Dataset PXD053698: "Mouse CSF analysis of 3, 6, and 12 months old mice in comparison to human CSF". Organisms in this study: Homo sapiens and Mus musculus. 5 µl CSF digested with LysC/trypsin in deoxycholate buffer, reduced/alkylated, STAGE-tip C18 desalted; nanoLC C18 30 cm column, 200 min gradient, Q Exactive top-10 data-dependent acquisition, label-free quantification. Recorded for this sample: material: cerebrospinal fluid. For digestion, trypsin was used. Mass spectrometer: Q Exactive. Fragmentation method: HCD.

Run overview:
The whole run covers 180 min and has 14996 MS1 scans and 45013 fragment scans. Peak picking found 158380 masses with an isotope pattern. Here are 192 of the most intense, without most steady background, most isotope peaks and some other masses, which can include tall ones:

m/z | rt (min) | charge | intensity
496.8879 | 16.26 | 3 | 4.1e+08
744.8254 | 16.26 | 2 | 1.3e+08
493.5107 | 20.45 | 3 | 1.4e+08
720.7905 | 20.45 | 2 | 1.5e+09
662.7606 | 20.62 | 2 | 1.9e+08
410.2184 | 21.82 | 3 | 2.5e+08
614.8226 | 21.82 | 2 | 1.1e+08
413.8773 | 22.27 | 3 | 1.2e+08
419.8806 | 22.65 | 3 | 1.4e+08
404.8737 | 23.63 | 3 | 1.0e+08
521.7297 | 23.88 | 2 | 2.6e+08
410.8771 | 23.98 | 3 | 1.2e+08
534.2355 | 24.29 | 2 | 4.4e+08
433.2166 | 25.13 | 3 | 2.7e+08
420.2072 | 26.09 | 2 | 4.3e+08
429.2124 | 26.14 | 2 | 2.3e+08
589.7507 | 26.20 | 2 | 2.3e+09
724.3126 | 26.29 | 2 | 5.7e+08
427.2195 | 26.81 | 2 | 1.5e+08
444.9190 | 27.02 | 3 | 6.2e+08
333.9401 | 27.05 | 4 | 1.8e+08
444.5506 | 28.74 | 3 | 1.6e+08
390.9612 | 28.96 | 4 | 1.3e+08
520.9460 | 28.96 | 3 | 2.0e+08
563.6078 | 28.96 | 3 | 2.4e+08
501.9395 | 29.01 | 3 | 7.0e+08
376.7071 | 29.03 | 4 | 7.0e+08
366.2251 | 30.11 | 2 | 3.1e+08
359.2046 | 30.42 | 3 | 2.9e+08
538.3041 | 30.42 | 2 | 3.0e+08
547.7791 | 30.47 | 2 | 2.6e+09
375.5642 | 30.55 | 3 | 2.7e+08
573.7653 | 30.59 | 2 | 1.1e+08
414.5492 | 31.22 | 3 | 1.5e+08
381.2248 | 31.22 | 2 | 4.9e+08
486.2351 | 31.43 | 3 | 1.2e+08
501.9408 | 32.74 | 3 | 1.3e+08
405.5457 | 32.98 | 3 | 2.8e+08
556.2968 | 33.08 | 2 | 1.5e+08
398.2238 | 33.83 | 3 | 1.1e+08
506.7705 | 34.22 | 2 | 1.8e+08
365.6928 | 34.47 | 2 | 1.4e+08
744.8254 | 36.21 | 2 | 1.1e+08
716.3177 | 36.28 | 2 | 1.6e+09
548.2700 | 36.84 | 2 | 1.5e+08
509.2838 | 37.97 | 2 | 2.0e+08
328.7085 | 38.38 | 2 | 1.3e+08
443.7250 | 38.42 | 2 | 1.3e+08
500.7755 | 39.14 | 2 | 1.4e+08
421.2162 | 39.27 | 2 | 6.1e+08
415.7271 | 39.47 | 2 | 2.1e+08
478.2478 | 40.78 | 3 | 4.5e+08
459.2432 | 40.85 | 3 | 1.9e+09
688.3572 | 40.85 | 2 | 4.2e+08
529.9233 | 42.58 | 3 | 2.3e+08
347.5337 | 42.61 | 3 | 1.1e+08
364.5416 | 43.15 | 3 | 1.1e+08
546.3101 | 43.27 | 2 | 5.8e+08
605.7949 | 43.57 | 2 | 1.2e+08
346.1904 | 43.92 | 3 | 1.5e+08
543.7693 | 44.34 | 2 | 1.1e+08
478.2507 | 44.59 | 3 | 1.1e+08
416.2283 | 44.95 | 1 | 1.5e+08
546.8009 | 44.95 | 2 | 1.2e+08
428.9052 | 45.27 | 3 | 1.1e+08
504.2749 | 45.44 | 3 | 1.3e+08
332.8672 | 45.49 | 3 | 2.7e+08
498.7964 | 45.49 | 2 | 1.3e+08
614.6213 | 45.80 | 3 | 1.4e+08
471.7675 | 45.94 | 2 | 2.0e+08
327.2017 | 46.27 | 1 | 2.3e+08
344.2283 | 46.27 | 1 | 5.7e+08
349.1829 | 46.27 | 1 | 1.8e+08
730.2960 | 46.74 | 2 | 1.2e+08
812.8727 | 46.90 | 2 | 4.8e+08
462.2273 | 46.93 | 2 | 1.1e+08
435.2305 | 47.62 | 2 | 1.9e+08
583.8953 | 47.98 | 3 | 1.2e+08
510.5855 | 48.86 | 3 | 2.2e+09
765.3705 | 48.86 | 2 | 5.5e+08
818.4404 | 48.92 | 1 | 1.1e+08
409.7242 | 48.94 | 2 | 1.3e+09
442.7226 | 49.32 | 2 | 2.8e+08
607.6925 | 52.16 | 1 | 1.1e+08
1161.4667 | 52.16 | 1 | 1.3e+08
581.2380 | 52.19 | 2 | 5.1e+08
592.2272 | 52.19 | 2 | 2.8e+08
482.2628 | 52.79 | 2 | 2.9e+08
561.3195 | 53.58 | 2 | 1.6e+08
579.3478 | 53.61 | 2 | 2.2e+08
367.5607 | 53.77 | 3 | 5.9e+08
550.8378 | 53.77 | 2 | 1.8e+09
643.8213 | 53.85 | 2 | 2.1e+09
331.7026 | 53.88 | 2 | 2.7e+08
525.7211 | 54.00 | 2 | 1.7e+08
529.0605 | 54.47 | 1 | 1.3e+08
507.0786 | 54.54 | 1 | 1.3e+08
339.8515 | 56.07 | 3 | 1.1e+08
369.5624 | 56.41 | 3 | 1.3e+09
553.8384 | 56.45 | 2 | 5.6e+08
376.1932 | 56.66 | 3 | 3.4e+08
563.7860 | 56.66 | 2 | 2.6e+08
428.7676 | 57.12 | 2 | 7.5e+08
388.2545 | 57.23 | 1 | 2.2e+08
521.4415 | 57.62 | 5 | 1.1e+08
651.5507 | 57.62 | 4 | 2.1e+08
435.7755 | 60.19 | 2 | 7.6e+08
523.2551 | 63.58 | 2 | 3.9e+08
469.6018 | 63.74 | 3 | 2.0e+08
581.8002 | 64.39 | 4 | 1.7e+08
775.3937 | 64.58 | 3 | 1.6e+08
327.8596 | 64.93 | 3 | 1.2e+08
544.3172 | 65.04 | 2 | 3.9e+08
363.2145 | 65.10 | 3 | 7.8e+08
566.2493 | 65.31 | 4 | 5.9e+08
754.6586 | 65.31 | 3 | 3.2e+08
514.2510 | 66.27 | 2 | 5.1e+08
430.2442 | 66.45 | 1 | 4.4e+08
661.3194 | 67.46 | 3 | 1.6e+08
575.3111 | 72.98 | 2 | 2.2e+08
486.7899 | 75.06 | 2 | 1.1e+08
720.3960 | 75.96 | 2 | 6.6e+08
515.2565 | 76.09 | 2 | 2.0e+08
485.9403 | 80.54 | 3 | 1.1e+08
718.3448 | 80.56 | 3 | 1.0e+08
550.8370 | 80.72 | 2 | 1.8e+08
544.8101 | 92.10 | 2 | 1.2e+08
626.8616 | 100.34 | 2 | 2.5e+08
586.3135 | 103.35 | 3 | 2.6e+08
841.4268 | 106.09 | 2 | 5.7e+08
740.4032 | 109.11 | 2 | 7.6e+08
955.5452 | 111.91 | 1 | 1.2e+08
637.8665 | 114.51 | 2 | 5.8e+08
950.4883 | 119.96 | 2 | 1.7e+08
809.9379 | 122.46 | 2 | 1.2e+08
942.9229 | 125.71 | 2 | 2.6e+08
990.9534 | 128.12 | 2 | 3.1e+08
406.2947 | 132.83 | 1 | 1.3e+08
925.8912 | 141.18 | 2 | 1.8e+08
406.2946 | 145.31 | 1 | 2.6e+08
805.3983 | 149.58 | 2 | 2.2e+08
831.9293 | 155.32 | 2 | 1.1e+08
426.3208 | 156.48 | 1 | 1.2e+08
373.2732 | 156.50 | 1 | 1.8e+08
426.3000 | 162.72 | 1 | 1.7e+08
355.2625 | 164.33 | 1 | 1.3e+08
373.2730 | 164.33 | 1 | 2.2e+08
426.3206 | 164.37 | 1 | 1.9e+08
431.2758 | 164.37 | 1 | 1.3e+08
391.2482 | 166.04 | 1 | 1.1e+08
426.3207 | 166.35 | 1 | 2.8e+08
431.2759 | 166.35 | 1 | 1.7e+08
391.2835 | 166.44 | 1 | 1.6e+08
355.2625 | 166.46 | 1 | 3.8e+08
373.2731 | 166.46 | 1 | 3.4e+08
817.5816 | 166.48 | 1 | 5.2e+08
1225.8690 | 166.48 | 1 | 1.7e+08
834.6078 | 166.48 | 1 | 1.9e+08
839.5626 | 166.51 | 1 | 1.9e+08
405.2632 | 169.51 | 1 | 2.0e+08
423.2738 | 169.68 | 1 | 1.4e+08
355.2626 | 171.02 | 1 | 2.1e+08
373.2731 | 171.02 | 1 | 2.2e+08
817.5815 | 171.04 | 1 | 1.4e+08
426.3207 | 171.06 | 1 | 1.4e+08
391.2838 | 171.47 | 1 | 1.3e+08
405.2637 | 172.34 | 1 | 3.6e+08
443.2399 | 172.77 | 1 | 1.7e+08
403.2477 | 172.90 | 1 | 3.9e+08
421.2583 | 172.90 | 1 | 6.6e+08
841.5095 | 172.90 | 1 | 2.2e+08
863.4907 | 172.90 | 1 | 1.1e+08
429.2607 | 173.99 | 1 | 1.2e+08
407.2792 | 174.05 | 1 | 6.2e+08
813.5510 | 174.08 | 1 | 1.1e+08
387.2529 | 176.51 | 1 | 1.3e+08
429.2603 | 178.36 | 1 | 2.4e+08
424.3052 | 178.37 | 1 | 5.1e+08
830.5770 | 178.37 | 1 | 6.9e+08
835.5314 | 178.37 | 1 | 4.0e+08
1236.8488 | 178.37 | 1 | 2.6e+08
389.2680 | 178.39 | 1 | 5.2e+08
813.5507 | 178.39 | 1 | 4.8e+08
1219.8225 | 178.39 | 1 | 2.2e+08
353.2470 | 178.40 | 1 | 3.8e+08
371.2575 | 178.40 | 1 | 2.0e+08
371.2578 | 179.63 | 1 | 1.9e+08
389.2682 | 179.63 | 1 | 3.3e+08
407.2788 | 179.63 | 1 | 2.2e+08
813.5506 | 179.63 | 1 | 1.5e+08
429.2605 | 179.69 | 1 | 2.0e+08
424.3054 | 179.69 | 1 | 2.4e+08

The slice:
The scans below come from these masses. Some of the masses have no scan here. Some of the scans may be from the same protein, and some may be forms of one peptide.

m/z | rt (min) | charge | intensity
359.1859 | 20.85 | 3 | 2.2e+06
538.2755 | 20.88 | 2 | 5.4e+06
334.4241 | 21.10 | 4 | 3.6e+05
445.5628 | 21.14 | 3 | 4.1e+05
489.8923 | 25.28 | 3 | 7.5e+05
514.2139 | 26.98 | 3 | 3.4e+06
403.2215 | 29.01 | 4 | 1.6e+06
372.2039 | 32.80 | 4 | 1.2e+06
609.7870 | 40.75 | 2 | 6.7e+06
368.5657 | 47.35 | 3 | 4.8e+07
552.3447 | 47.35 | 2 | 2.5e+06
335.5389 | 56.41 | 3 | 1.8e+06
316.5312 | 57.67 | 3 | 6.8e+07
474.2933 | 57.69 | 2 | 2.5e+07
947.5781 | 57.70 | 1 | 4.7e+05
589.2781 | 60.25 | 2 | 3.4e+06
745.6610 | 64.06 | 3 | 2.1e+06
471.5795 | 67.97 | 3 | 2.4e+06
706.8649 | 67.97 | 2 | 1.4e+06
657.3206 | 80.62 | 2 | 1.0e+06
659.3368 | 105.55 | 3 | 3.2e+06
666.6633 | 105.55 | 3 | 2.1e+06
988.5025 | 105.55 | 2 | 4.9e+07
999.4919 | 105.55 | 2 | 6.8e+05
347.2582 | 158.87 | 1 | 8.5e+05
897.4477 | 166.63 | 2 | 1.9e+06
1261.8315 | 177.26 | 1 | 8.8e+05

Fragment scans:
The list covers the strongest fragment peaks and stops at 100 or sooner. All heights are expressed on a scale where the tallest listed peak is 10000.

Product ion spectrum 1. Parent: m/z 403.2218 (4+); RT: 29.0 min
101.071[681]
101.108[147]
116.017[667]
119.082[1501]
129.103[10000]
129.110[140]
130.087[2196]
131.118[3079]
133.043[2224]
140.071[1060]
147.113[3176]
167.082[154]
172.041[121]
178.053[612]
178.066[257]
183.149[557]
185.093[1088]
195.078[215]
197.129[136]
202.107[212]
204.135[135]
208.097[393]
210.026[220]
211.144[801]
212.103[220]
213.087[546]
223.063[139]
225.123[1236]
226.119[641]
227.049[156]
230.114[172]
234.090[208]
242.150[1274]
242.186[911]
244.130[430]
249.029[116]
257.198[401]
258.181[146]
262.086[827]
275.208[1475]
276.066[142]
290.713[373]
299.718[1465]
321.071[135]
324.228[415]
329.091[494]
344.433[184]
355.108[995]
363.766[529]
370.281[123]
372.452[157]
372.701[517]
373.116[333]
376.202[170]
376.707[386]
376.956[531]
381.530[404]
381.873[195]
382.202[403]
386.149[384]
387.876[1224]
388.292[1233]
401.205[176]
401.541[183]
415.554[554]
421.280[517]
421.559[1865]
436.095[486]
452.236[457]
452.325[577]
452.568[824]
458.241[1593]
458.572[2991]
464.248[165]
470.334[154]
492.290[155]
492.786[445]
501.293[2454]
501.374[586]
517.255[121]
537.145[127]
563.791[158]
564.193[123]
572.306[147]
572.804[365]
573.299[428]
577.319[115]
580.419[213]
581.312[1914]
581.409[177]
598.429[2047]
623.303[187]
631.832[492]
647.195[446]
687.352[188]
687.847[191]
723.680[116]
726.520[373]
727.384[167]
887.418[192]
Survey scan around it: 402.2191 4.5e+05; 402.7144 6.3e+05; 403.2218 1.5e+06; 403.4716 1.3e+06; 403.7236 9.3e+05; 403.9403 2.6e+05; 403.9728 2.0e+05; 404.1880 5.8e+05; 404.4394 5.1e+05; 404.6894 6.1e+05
Matched peaks:
* 101.071 = Imm-Q
* 101.108 = Imm-K
* 129.103 = y1-H2O+
* 130.087 = y1-NH3+
* 147.113 = y1+
* 197.129 = a2+
* 208.097 = b2-NH3+
* 225.123 = b2+
* 257.198 = y2-H2O+
* 258.181 = y2-NH3+
* 275.208 = y2+
* 299.718 = y5++
* 370.281 = y3-H2O+
* 388.292 = y3+
* 501.374 = y4+
* 598.429 = y5+
Possible peptides:
1) [-17.0265]-QIFDEAMPPPLLKK (high)
Source protein: E3 ubiquitin-protein ligase DZIP3 (DZIP3, Q86Y13, Homo sapiens)

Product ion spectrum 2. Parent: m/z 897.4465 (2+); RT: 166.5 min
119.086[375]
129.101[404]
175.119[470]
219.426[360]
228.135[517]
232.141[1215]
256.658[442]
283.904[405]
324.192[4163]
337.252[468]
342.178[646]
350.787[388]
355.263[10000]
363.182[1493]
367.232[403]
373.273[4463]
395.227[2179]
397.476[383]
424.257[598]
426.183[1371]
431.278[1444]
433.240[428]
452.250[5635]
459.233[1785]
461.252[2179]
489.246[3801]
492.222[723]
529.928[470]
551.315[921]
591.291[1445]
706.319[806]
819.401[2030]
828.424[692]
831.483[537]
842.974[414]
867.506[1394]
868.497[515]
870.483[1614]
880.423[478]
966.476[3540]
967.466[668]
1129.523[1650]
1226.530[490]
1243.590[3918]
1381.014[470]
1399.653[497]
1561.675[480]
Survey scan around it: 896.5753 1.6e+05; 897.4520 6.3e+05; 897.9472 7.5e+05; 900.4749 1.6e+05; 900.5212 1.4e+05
Matched peaks:
* 175.119 = y1+
* 228.135 = internal-VAG
* 232.141 = y2+
* 324.192 = b3+
* 342.178 = internal-AGVN
* 363.182 = y3+
* 367.232 = a4+
* 395.227 = b4+
* 424.257 = a5+
* 452.250 = b5+
* 492.222 = y4+
* 551.315 = b6+
* 591.291 = y5+
* 706.319 = y6+
* 819.401 = y7+
* 828.424 = b8+
* 966.476 = y8+
* 1129.523 = y9+
* 1226.530 = y10-NH3+
* 1243.590 = y10+
* 1399.653 = y12+
Possible peptides:
1) [-17.0265]-QLVAGVNYFLDVEMGR (very high)
Source protein: Cystatin-C (Cst3, P21460)

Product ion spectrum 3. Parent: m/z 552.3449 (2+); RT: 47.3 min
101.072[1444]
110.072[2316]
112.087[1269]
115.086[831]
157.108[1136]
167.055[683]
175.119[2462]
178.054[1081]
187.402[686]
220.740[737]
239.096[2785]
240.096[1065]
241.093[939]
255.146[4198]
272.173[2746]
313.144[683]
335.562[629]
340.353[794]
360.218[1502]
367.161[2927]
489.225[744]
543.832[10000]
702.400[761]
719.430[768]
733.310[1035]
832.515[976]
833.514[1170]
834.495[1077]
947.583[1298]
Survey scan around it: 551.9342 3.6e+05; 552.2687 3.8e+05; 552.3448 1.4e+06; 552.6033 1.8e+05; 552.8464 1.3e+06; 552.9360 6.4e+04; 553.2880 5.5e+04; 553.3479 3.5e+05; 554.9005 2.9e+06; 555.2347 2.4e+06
Matched peaks:
* 101.072 = Imm-Q
* 110.072 = Imm-H
* 112.087 = Imm-R-NH3
* 157.108 = y1-H2O+
* 175.119 = y1+
* 255.146 = y2-NH3+
* 272.173 = y2+
* 360.218 = b6++
* 543.832 = prec-NH3++
* 702.400 = b6-NH3+
* 719.430 = b6+
* 832.515 = b7+
* 834.495 = y7+
* 947.583 = y8+
Possible peptides:
1) RLAQIHIPR (very high)
Source protein: Alpha-1-antitrypsin 1-5 (Serpina1e, Q00898)

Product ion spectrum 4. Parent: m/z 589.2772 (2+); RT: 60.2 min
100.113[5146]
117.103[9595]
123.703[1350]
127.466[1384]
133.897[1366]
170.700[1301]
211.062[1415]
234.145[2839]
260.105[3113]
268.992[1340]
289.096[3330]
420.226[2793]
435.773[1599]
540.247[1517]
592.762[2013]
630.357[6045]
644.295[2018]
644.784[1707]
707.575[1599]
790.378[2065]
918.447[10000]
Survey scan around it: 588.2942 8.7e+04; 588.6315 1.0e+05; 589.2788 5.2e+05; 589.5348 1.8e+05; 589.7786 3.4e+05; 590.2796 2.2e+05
Matched peaks:
* 234.145 = y2+
* 260.105 = b2+
* 289.096 = internal-C[+57.0215]GA
* 420.226 = y3+
* 630.357 = y5+
* 790.378 = y6+
* 918.447 = y8+
Possible peptides:
1) VC[+57.0215]GAC[+57.0215]PIWSK (very high)
Source protein: Complement component C7 (C7, D3YXF5)

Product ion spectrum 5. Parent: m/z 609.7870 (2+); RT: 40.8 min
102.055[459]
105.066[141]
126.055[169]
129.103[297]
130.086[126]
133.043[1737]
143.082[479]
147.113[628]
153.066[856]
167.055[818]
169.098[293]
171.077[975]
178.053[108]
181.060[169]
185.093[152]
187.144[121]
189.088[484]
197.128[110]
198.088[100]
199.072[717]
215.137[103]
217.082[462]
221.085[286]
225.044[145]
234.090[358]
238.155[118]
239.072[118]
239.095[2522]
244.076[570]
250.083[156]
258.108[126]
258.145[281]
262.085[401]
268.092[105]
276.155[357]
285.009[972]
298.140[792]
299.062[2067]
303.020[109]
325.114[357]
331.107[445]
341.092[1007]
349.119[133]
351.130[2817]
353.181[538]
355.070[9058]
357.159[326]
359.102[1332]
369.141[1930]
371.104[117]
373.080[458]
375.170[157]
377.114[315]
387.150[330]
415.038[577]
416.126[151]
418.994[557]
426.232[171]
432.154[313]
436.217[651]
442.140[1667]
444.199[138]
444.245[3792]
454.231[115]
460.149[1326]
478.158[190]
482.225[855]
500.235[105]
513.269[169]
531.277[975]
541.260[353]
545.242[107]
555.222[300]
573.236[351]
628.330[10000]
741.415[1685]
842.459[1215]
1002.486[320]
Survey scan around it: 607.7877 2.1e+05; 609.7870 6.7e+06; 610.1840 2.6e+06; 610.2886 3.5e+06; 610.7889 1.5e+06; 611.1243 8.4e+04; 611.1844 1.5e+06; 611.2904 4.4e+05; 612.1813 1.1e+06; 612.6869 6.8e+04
Matched peaks:
* 102.055 = a1+
* 129.103 = y1-H2O+
* 130.086 = y1-NH3+
* 133.043 = Imm-C(cam)
* 147.113 = y1+
* 189.088 = a2+
* 199.072 = b2-H2O+
* 217.082 = b2+
* 258.145 = y2-H2O+
* 276.155 = y2+
* 298.140 = internal-PAE
* 349.119 = a3+
* 353.181 = internal-PSPA
* 357.159 = internal-C[+57.0215]TL-H2O
* 359.102 = b3-H2O+
* 375.170 = internal-C[+57.0215]TL
* 377.114 = b3+
* 426.232 = y4-H2O+
* 444.245 = y4+
* 460.149 = b4-H2O+
* 478.158 = b4+
* 482.225 = internal-PSPAE
* 513.269 = y5-H2O+
* 531.277 = y5+
* 573.236 = b5-H2O+
* 628.330 = y6+
* 741.415 = y7+
* 842.459 = y8+
* 1002.486 = y9+
Possible peptides:
1) ESC[+57.0215]TLPSPAEK (very high)
Source protein: Complement component C7 (C7, D3YXF5)

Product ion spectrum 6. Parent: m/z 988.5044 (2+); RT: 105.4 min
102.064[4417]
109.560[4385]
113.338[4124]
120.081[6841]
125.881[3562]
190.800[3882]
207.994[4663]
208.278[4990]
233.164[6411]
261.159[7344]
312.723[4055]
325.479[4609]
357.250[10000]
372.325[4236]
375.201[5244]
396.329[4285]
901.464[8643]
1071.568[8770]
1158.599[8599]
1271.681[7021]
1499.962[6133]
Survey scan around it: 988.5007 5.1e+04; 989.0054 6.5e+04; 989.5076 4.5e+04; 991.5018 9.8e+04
Matched peaks:
* 120.081 = Imm-F
* 233.164 = a2+
* 261.159 = b2+
* 357.250 = y3+
* 375.201 = b3+
* 901.464 = y8+
* 1071.568 = y10+
* 1158.599 = y11+
* 1271.681 = y12+
Possible peptides:
1) IFNSGADLSGITEENAPLK (high)
Source protein: Alpha-1-antitrypsin 1-5 (Serpina1e, Q00898)

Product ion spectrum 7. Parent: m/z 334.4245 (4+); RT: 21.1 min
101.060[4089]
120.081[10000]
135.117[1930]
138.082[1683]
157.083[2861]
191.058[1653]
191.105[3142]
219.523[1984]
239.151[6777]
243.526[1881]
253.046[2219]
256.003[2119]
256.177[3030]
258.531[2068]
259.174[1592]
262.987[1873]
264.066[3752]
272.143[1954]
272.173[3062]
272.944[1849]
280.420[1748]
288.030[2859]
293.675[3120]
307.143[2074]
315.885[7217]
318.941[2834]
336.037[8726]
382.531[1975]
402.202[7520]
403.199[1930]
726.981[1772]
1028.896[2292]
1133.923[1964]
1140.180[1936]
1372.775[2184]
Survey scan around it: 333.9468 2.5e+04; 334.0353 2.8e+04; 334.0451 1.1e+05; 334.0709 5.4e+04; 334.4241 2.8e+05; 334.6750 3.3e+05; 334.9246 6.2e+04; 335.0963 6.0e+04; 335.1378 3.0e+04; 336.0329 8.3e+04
Matched peaks:
* 120.081 = b2-NH3++
* 239.151 = b2-NH3+
* 256.177 = b2+
* 272.173 = y2+
* 293.675 = y5++
* 402.202 = y7++
Possible peptides:
1) VRFEGC[+57.0215]TGRPR (high)
Source protein: Cadherin-1 (Cdh1, P09803)

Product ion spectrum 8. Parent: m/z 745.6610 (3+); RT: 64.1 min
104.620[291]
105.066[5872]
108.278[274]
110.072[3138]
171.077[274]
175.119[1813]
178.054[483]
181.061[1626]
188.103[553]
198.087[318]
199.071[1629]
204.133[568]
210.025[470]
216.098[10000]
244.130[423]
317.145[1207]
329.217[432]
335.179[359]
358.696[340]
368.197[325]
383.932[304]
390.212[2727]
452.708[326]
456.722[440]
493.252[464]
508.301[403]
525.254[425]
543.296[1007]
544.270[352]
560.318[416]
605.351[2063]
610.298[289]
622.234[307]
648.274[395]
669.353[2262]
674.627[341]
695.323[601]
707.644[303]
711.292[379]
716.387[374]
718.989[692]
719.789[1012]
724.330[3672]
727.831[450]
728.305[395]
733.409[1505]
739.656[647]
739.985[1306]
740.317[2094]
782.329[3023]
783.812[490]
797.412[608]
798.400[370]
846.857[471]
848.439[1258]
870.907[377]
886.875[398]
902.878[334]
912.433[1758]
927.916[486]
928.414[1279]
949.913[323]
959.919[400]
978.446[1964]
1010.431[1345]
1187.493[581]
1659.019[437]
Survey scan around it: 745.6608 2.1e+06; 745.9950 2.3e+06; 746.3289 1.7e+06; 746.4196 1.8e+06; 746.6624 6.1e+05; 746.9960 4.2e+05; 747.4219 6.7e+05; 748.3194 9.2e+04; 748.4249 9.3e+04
Matched peaks:
* 110.072 = Imm-H
* 175.119 = y1+
* 188.103 = a2+
* 198.087 = b2-H2O+
* 199.071 = b2-NH3+
* 216.098 = b2+
* 317.145 = b3+
* 335.179 = y5++
* 456.722 = y7++
* 493.252 = y8-CH4SO++
* 508.301 = y4-CH4SO+
* 525.254 = y8++
* 544.270 = b5+
* 605.351 = y5-CH4SO+
* 669.353 = y5+
* 719.789 = b12++
* 724.330 = prec-CH4SO+++
* 733.409 = y6-CH4SO+
* 739.656 = prec-H2O+++
* 739.985 = prec-NH3+++
* 740.317 = prec-NH3+++ M+1
* 782.329 = b7+
* 783.812 = b13++
* 797.412 = y6+
* 848.439 = y7-CH4SO+
* 912.433 = y7+
* 927.916 = y15-CH4SO++
* 959.919 = y15++
* 978.446 = y16-CH4SO++
* 1010.431 = y16++
Possible peptides:
1) SQTNLTDC[+57.0215]PFHDQPHLM[+15.9949]R and a sodium ion in place of a proton (+21.982 Da), position not fixed by the fragments (moderate)
2) SQTNLTDC[+57.0215]PFHDQP[+15.9949]HLMR and a sodium ion in place of a proton (+21.982 Da), position not fixed by the fragments (very low)
Same sequence; the site is what is uncertain.
Source protein: Cystatin-C (Cst3, P21460)

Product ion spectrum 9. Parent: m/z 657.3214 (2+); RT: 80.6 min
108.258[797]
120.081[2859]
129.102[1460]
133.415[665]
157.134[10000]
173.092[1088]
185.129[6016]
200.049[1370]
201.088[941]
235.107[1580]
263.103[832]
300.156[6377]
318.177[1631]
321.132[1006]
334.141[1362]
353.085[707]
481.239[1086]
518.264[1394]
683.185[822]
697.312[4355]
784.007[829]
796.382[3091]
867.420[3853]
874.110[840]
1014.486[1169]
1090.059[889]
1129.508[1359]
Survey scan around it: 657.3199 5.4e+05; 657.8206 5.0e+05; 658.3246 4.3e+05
Matched peaks: no ion series assigned
Possible peptides: no peptide assigned

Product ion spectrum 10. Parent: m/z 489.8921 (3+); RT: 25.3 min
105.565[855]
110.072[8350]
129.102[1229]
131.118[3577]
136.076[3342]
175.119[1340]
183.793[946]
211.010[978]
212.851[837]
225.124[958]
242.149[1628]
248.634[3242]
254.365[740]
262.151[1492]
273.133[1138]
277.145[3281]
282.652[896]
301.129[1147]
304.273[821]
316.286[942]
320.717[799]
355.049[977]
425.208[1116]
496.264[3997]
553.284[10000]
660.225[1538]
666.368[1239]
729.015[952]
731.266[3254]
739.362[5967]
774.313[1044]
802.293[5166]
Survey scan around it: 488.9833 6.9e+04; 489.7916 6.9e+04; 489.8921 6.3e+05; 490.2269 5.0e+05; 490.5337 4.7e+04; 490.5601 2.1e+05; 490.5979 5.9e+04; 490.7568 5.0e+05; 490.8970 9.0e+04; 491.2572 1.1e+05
Matched peaks:
* 110.072 = Imm-H
* 136.076 = Imm-Y
* 175.119 = y1+
* 242.149 = internal-AIG
* 248.634 = y4++
* 262.151 = y2+
* 273.133 = a2+
* 277.145 = y5++
* 301.129 = b2+
* 496.264 = y4+
* 553.284 = y5+
* 660.225 = b5+
* 666.368 = y6+
* 731.266 = b6+
* 802.293 = b7+
Possible peptides:
1) HYDEDAAIGPHSR (very high)
Source protein: Augurin (Ecrg4, Q99LS0)

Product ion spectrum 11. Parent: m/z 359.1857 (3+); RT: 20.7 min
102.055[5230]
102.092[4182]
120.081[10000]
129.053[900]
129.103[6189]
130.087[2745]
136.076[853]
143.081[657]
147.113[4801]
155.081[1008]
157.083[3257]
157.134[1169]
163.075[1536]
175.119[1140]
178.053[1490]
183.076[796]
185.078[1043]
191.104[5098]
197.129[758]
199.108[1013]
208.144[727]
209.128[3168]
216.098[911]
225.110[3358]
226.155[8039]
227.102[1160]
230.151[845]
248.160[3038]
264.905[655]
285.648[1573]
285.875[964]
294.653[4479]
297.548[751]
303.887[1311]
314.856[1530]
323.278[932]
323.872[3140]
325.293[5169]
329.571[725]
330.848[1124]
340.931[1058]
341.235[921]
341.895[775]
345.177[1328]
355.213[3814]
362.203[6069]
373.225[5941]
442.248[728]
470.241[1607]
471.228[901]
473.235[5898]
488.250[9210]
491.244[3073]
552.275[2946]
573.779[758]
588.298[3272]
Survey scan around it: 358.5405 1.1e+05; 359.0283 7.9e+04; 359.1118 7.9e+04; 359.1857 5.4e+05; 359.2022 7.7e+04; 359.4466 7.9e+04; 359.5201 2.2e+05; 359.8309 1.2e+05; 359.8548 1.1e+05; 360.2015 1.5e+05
Matched peaks:
* 102.055 = Imm-E
* 120.081 = Imm-F
* 129.103 = y1-H2O+
* 130.087 = y1-NH3+
* 147.113 = y1+
* 199.108 = internal-PE-CO
* 208.144 = b2-H2O+
* 209.128 = b2-NH3+
* 216.098 = internal-NT
* 226.155 = b2+
* 227.102 = internal-PE
* 230.151 = y2-H2O+
* 248.160 = y2+
* 285.648 = y5-H2O++
* 294.653 = y5++
* 345.177 = y3-NH3+
* 355.213 = b3-H2O+
* 362.203 = y3+
* 373.225 = b3+
* 470.241 = b4-H2O+
* 471.228 = b4-NH3+
* 473.235 = y4-H2O+
* 488.250 = b4+
* 491.244 = y4+
* 588.298 = y5+
Possible peptides:
1) KPFDPENTK (very high)
Source protein: Alpha-1-antitrypsin 1-5 (Serpina1e, Q00898)

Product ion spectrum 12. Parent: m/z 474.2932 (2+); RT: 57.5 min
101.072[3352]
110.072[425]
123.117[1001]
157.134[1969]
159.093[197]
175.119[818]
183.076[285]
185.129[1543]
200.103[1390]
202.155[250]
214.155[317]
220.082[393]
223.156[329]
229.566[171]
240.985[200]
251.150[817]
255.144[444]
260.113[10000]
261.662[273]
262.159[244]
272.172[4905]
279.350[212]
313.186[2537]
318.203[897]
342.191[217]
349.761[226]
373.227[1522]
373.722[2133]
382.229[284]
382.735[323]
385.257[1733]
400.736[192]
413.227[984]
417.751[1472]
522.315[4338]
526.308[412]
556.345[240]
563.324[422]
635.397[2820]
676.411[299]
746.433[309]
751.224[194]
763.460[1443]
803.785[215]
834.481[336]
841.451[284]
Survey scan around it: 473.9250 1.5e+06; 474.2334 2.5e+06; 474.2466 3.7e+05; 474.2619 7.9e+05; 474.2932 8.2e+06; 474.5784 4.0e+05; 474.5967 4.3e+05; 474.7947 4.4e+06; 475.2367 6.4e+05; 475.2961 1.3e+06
Relative to scan 3, this peptide measures about 156.10 Da lighter. Recurring here: scan 3's y1+, y2+ and y7+. Shifted by that mass: that scan's b6+ to 563.324 (b5+ here), b7+ to 676.411 (b6+ here).
Matched peaks:
* 101.072 = Imm-Q
* 110.072 = Imm-H
* 157.134 = a2+
* 175.119 = y1+
* 185.129 = b2+
* 200.103 = internal-AQ
* 223.156 = internal-IH-CO
* 251.150 = internal-IH
* 255.144 = y2-NH3+
* 261.662 = y4++
* 272.172 = y2+
* 313.186 = b3+
* 318.203 = y5++
* 373.722 = y6-NH3++
* 382.229 = y6++
* 385.257 = y3+
* 417.751 = y7++
* 522.315 = y4+
* 563.324 = b5+
* 635.397 = y5+
* 676.411 = b6+
* 746.433 = y6-NH3+
* 763.460 = y6+
* 834.481 = y7+
Possible peptides:
1) LAQIHIPR (very high)
Source protein: Alpha-1-antitrypsin 1-5 (Serpina1e, Q00898)

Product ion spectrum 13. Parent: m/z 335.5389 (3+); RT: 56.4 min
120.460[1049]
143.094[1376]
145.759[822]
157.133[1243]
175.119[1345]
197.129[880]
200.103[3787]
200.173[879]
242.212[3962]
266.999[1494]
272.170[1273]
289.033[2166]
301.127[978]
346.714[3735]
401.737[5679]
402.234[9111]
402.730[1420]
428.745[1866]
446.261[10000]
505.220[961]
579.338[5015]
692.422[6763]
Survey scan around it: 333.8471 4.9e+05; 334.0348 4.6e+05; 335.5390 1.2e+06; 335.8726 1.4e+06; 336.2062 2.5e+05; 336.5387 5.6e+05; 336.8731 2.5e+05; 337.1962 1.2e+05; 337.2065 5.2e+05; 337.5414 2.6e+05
Against scan 12, this peptide measures about 57.02 Da heavier. Recurring here: scan 12's y1+ and y2+. Shifted by that mass, divided by the ion's charge: scan 12's y4+ to 579.338, y5+ to 692.422, y5++ to 346.714, y7++ to 446.261.
Matched peaks:
* 157.133 = a2+
* 175.119 = y1+
* 200.103 = internal-AQ
* 272.170 = y2+
* 346.714 = y5++
* 402.234 = y6-NH3++
* 446.261 = y7++
* 579.338 = y4+
* 692.422 = y5+
Possible peptides:
1) LAQIH[+57.0215]IPR (moderate)
Source protein: Alpha-1-antitrypsin 1-5 (Serpina1e, Q00898), if the peptide is right

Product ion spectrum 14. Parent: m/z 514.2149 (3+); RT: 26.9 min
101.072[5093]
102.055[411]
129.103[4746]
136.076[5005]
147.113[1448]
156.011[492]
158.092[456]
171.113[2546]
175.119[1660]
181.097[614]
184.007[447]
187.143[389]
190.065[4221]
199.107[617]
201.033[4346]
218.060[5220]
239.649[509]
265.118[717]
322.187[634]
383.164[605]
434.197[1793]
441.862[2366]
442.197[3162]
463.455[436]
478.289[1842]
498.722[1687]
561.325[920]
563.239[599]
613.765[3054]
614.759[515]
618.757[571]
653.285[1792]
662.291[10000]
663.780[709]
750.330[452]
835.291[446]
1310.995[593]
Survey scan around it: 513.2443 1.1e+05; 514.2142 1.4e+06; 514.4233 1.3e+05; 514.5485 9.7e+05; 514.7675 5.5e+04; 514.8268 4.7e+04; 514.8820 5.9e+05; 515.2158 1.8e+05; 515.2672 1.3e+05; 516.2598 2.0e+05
Matched peaks:
* 102.055 = Imm-E
* 158.092 = y1-NH3+
* 171.113 = internal-PT-CO
* 175.119 = y1+
* 181.097 = internal-PT-H2O
* 190.065 = a2+
* 199.107 = internal-PT
* 218.060 = b2+
* 239.649 = y3++
* 322.187 = y2+
* 434.197 = y7++
* 441.862 = y11+++
* 442.197 = y11+++ M+1
* 478.289 = y3+
* 498.722 = y8++
* 563.239 = y9++
* 613.765 = y10++
* 653.285 = y11-H2O++
* 662.291 = y11++
Possible peptides:
1) GC[+57.0215]PTEEGC[+57.0215]GDRFR (very high)
Source protein: Complement component C7 (C7, D3YXF5)

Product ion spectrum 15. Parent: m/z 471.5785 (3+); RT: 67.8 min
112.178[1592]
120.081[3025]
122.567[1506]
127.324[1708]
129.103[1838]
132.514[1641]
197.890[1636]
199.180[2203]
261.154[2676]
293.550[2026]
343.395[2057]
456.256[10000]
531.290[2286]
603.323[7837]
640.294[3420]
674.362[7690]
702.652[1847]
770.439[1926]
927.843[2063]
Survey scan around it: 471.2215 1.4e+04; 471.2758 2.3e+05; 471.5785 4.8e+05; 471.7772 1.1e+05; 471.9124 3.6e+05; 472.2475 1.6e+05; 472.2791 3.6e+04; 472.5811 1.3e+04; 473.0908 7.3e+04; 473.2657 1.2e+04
Matched peaks:
* 120.081 = Imm-F
* 122.567 = y2-NH3++
* 129.103 = y1-H2O+
* 261.154 = y2+
* 456.256 = b4+
* 603.323 = b5+
* 640.294 = y5+
* 674.362 = b6+
Possible peptides:
1) RALDFAVSEYNK (high)
Source protein: Cystatin-C (Cst3, P21460)

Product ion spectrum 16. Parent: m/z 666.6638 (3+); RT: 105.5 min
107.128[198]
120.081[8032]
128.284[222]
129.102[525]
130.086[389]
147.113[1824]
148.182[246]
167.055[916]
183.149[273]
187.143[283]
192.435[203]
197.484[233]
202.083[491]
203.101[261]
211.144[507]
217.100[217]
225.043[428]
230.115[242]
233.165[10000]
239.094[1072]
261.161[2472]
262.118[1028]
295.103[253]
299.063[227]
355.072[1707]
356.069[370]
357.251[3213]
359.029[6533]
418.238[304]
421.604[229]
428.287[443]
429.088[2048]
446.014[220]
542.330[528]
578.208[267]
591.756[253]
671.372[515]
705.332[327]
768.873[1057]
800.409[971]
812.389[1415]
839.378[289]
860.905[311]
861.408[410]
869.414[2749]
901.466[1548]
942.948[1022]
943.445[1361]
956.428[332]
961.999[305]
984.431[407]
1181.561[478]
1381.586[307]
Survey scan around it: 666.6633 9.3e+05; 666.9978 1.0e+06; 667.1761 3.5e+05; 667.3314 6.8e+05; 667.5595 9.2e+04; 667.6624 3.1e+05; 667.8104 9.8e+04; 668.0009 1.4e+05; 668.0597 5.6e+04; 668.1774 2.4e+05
Relative to scan 6, the neutral mass is about 21.98 Da heavier. Recurring here: that scan's b2+, y3+ and y8+.
Matched peaks:
* 120.081 = Imm-F
* 129.102 = y1-H2O+
* 130.086 = y1-NH3+
* 147.113 = y1+
* 183.149 = internal-PL-CO
* 202.083 = internal-NS
* 211.144 = internal-PL
* 233.165 = a2+
* 261.161 = b2+
* 262.118 = internal-FN
* 357.251 = y3+
* 428.287 = y4+
* 542.330 = y5+
* 671.372 = y6+
* 768.873 = y15++
* 800.409 = y7+
* 812.389 = y16++
* 860.905 = y17-NH3++
* 861.408 = y17-NH3++ M+1
* 869.414 = y17++
* 901.466 = y8+
* 942.948 = y18++
* 943.445 = y18++ M+1
* 984.431 = b10+
* 1181.561 = b12-NH3+
Possible peptides:
1) IFNSGADLSGITEENAPLK with a sodium ion in place of a proton (+21.982 Da); the site is not settled (high)
Source protein: Alpha-1-antitrypsin 1-5 (Serpina1e, Q00898)

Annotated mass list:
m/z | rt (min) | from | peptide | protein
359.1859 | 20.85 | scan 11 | KPFDPENTK | Serpina1e
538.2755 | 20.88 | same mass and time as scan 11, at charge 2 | KPFDPENTK | Serpina1e
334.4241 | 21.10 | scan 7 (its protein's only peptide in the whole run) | VRFEGC[+57.0215]TGRPR | Cdh1 (rests on one peptide)
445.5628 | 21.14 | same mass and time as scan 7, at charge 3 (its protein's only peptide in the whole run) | VRFEGC[+57.0215]TGRPR | Cdh1 (rests on one peptide)
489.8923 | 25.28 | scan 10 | HYDEDAAIGPHSR | Ecrg4
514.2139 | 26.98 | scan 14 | GC[+57.0215]PTEEGC[+57.0215]GDRFR | C7
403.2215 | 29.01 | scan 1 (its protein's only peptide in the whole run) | [-17.0265]-QIFDEAMPPPLLKK | DZIP3 (rests on one peptide)
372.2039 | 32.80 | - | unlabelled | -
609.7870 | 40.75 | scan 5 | ESC[+57.0215]TLPSPAEK | C7
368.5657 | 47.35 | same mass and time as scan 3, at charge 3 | RLAQIHIPR | Serpina1e
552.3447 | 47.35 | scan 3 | RLAQIHIPR | Serpina1e
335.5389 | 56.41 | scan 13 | LAQIH[+57.0215]IPR (uncertain) | Serpina1e, if the peptide is right
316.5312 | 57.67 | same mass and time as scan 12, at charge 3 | LAQIHIPR | Serpina1e
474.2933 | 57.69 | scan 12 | LAQIHIPR | Serpina1e
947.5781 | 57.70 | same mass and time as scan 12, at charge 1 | LAQIHIPR | Serpina1e
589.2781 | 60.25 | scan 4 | VC[+57.0215]GAC[+57.0215]PIWSK | C7
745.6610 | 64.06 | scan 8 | SQTNLTDC[+57.0215]PFHDQPHLM[+15.9949]R, carrying a sodium ion in place of a proton (+21.982 Da) at an undetermined site (site uncertain) | Cst3
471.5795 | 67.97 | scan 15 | RALDFAVSEYNK | Cst3
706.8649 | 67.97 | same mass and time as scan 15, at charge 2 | RALDFAVSEYNK | Cst3
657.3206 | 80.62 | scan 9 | unlabelled | -
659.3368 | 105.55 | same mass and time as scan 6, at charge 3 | IFNSGADLSGITEENAPLK | Serpina1e
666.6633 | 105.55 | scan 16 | IFNSGADLSGITEENAPLK + a sodium ion in place of a proton (+21.982 Da) (site open) | Serpina1e
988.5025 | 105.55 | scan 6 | IFNSGADLSGITEENAPLK | Serpina1e
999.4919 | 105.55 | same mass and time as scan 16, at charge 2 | IFNSGADLSGITEENAPLK plus a sodium ion in place of a proton (+21.982 Da), site not determined | Serpina1e
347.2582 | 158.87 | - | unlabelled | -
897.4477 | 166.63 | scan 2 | [-17.0265]-QLVAGVNYFLDVEMGR | Cst3
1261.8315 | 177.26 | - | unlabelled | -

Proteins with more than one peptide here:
- Scans 2, 8 and 15: 3 peptides of Cystatin-C (Cst3, P21460). These scans cover residues 45-56, 75-90 and 96-113 of its 140 residues.
- Scans 3, 6, 11, 12 and 16: 4 peptides of Alpha-1-antitrypsin 1-5 (Serpina1e, Q00898). These scans cover residues 214-222, 300-308 and 329-347 of its 413 residues. Scan 13 may belong here too.
- Scans 4, 5 and 14: 3 peptides of Complement component C7 (C7, D3YXF5). These scans cover residues 78-90 and 762-782 of its 845 residues.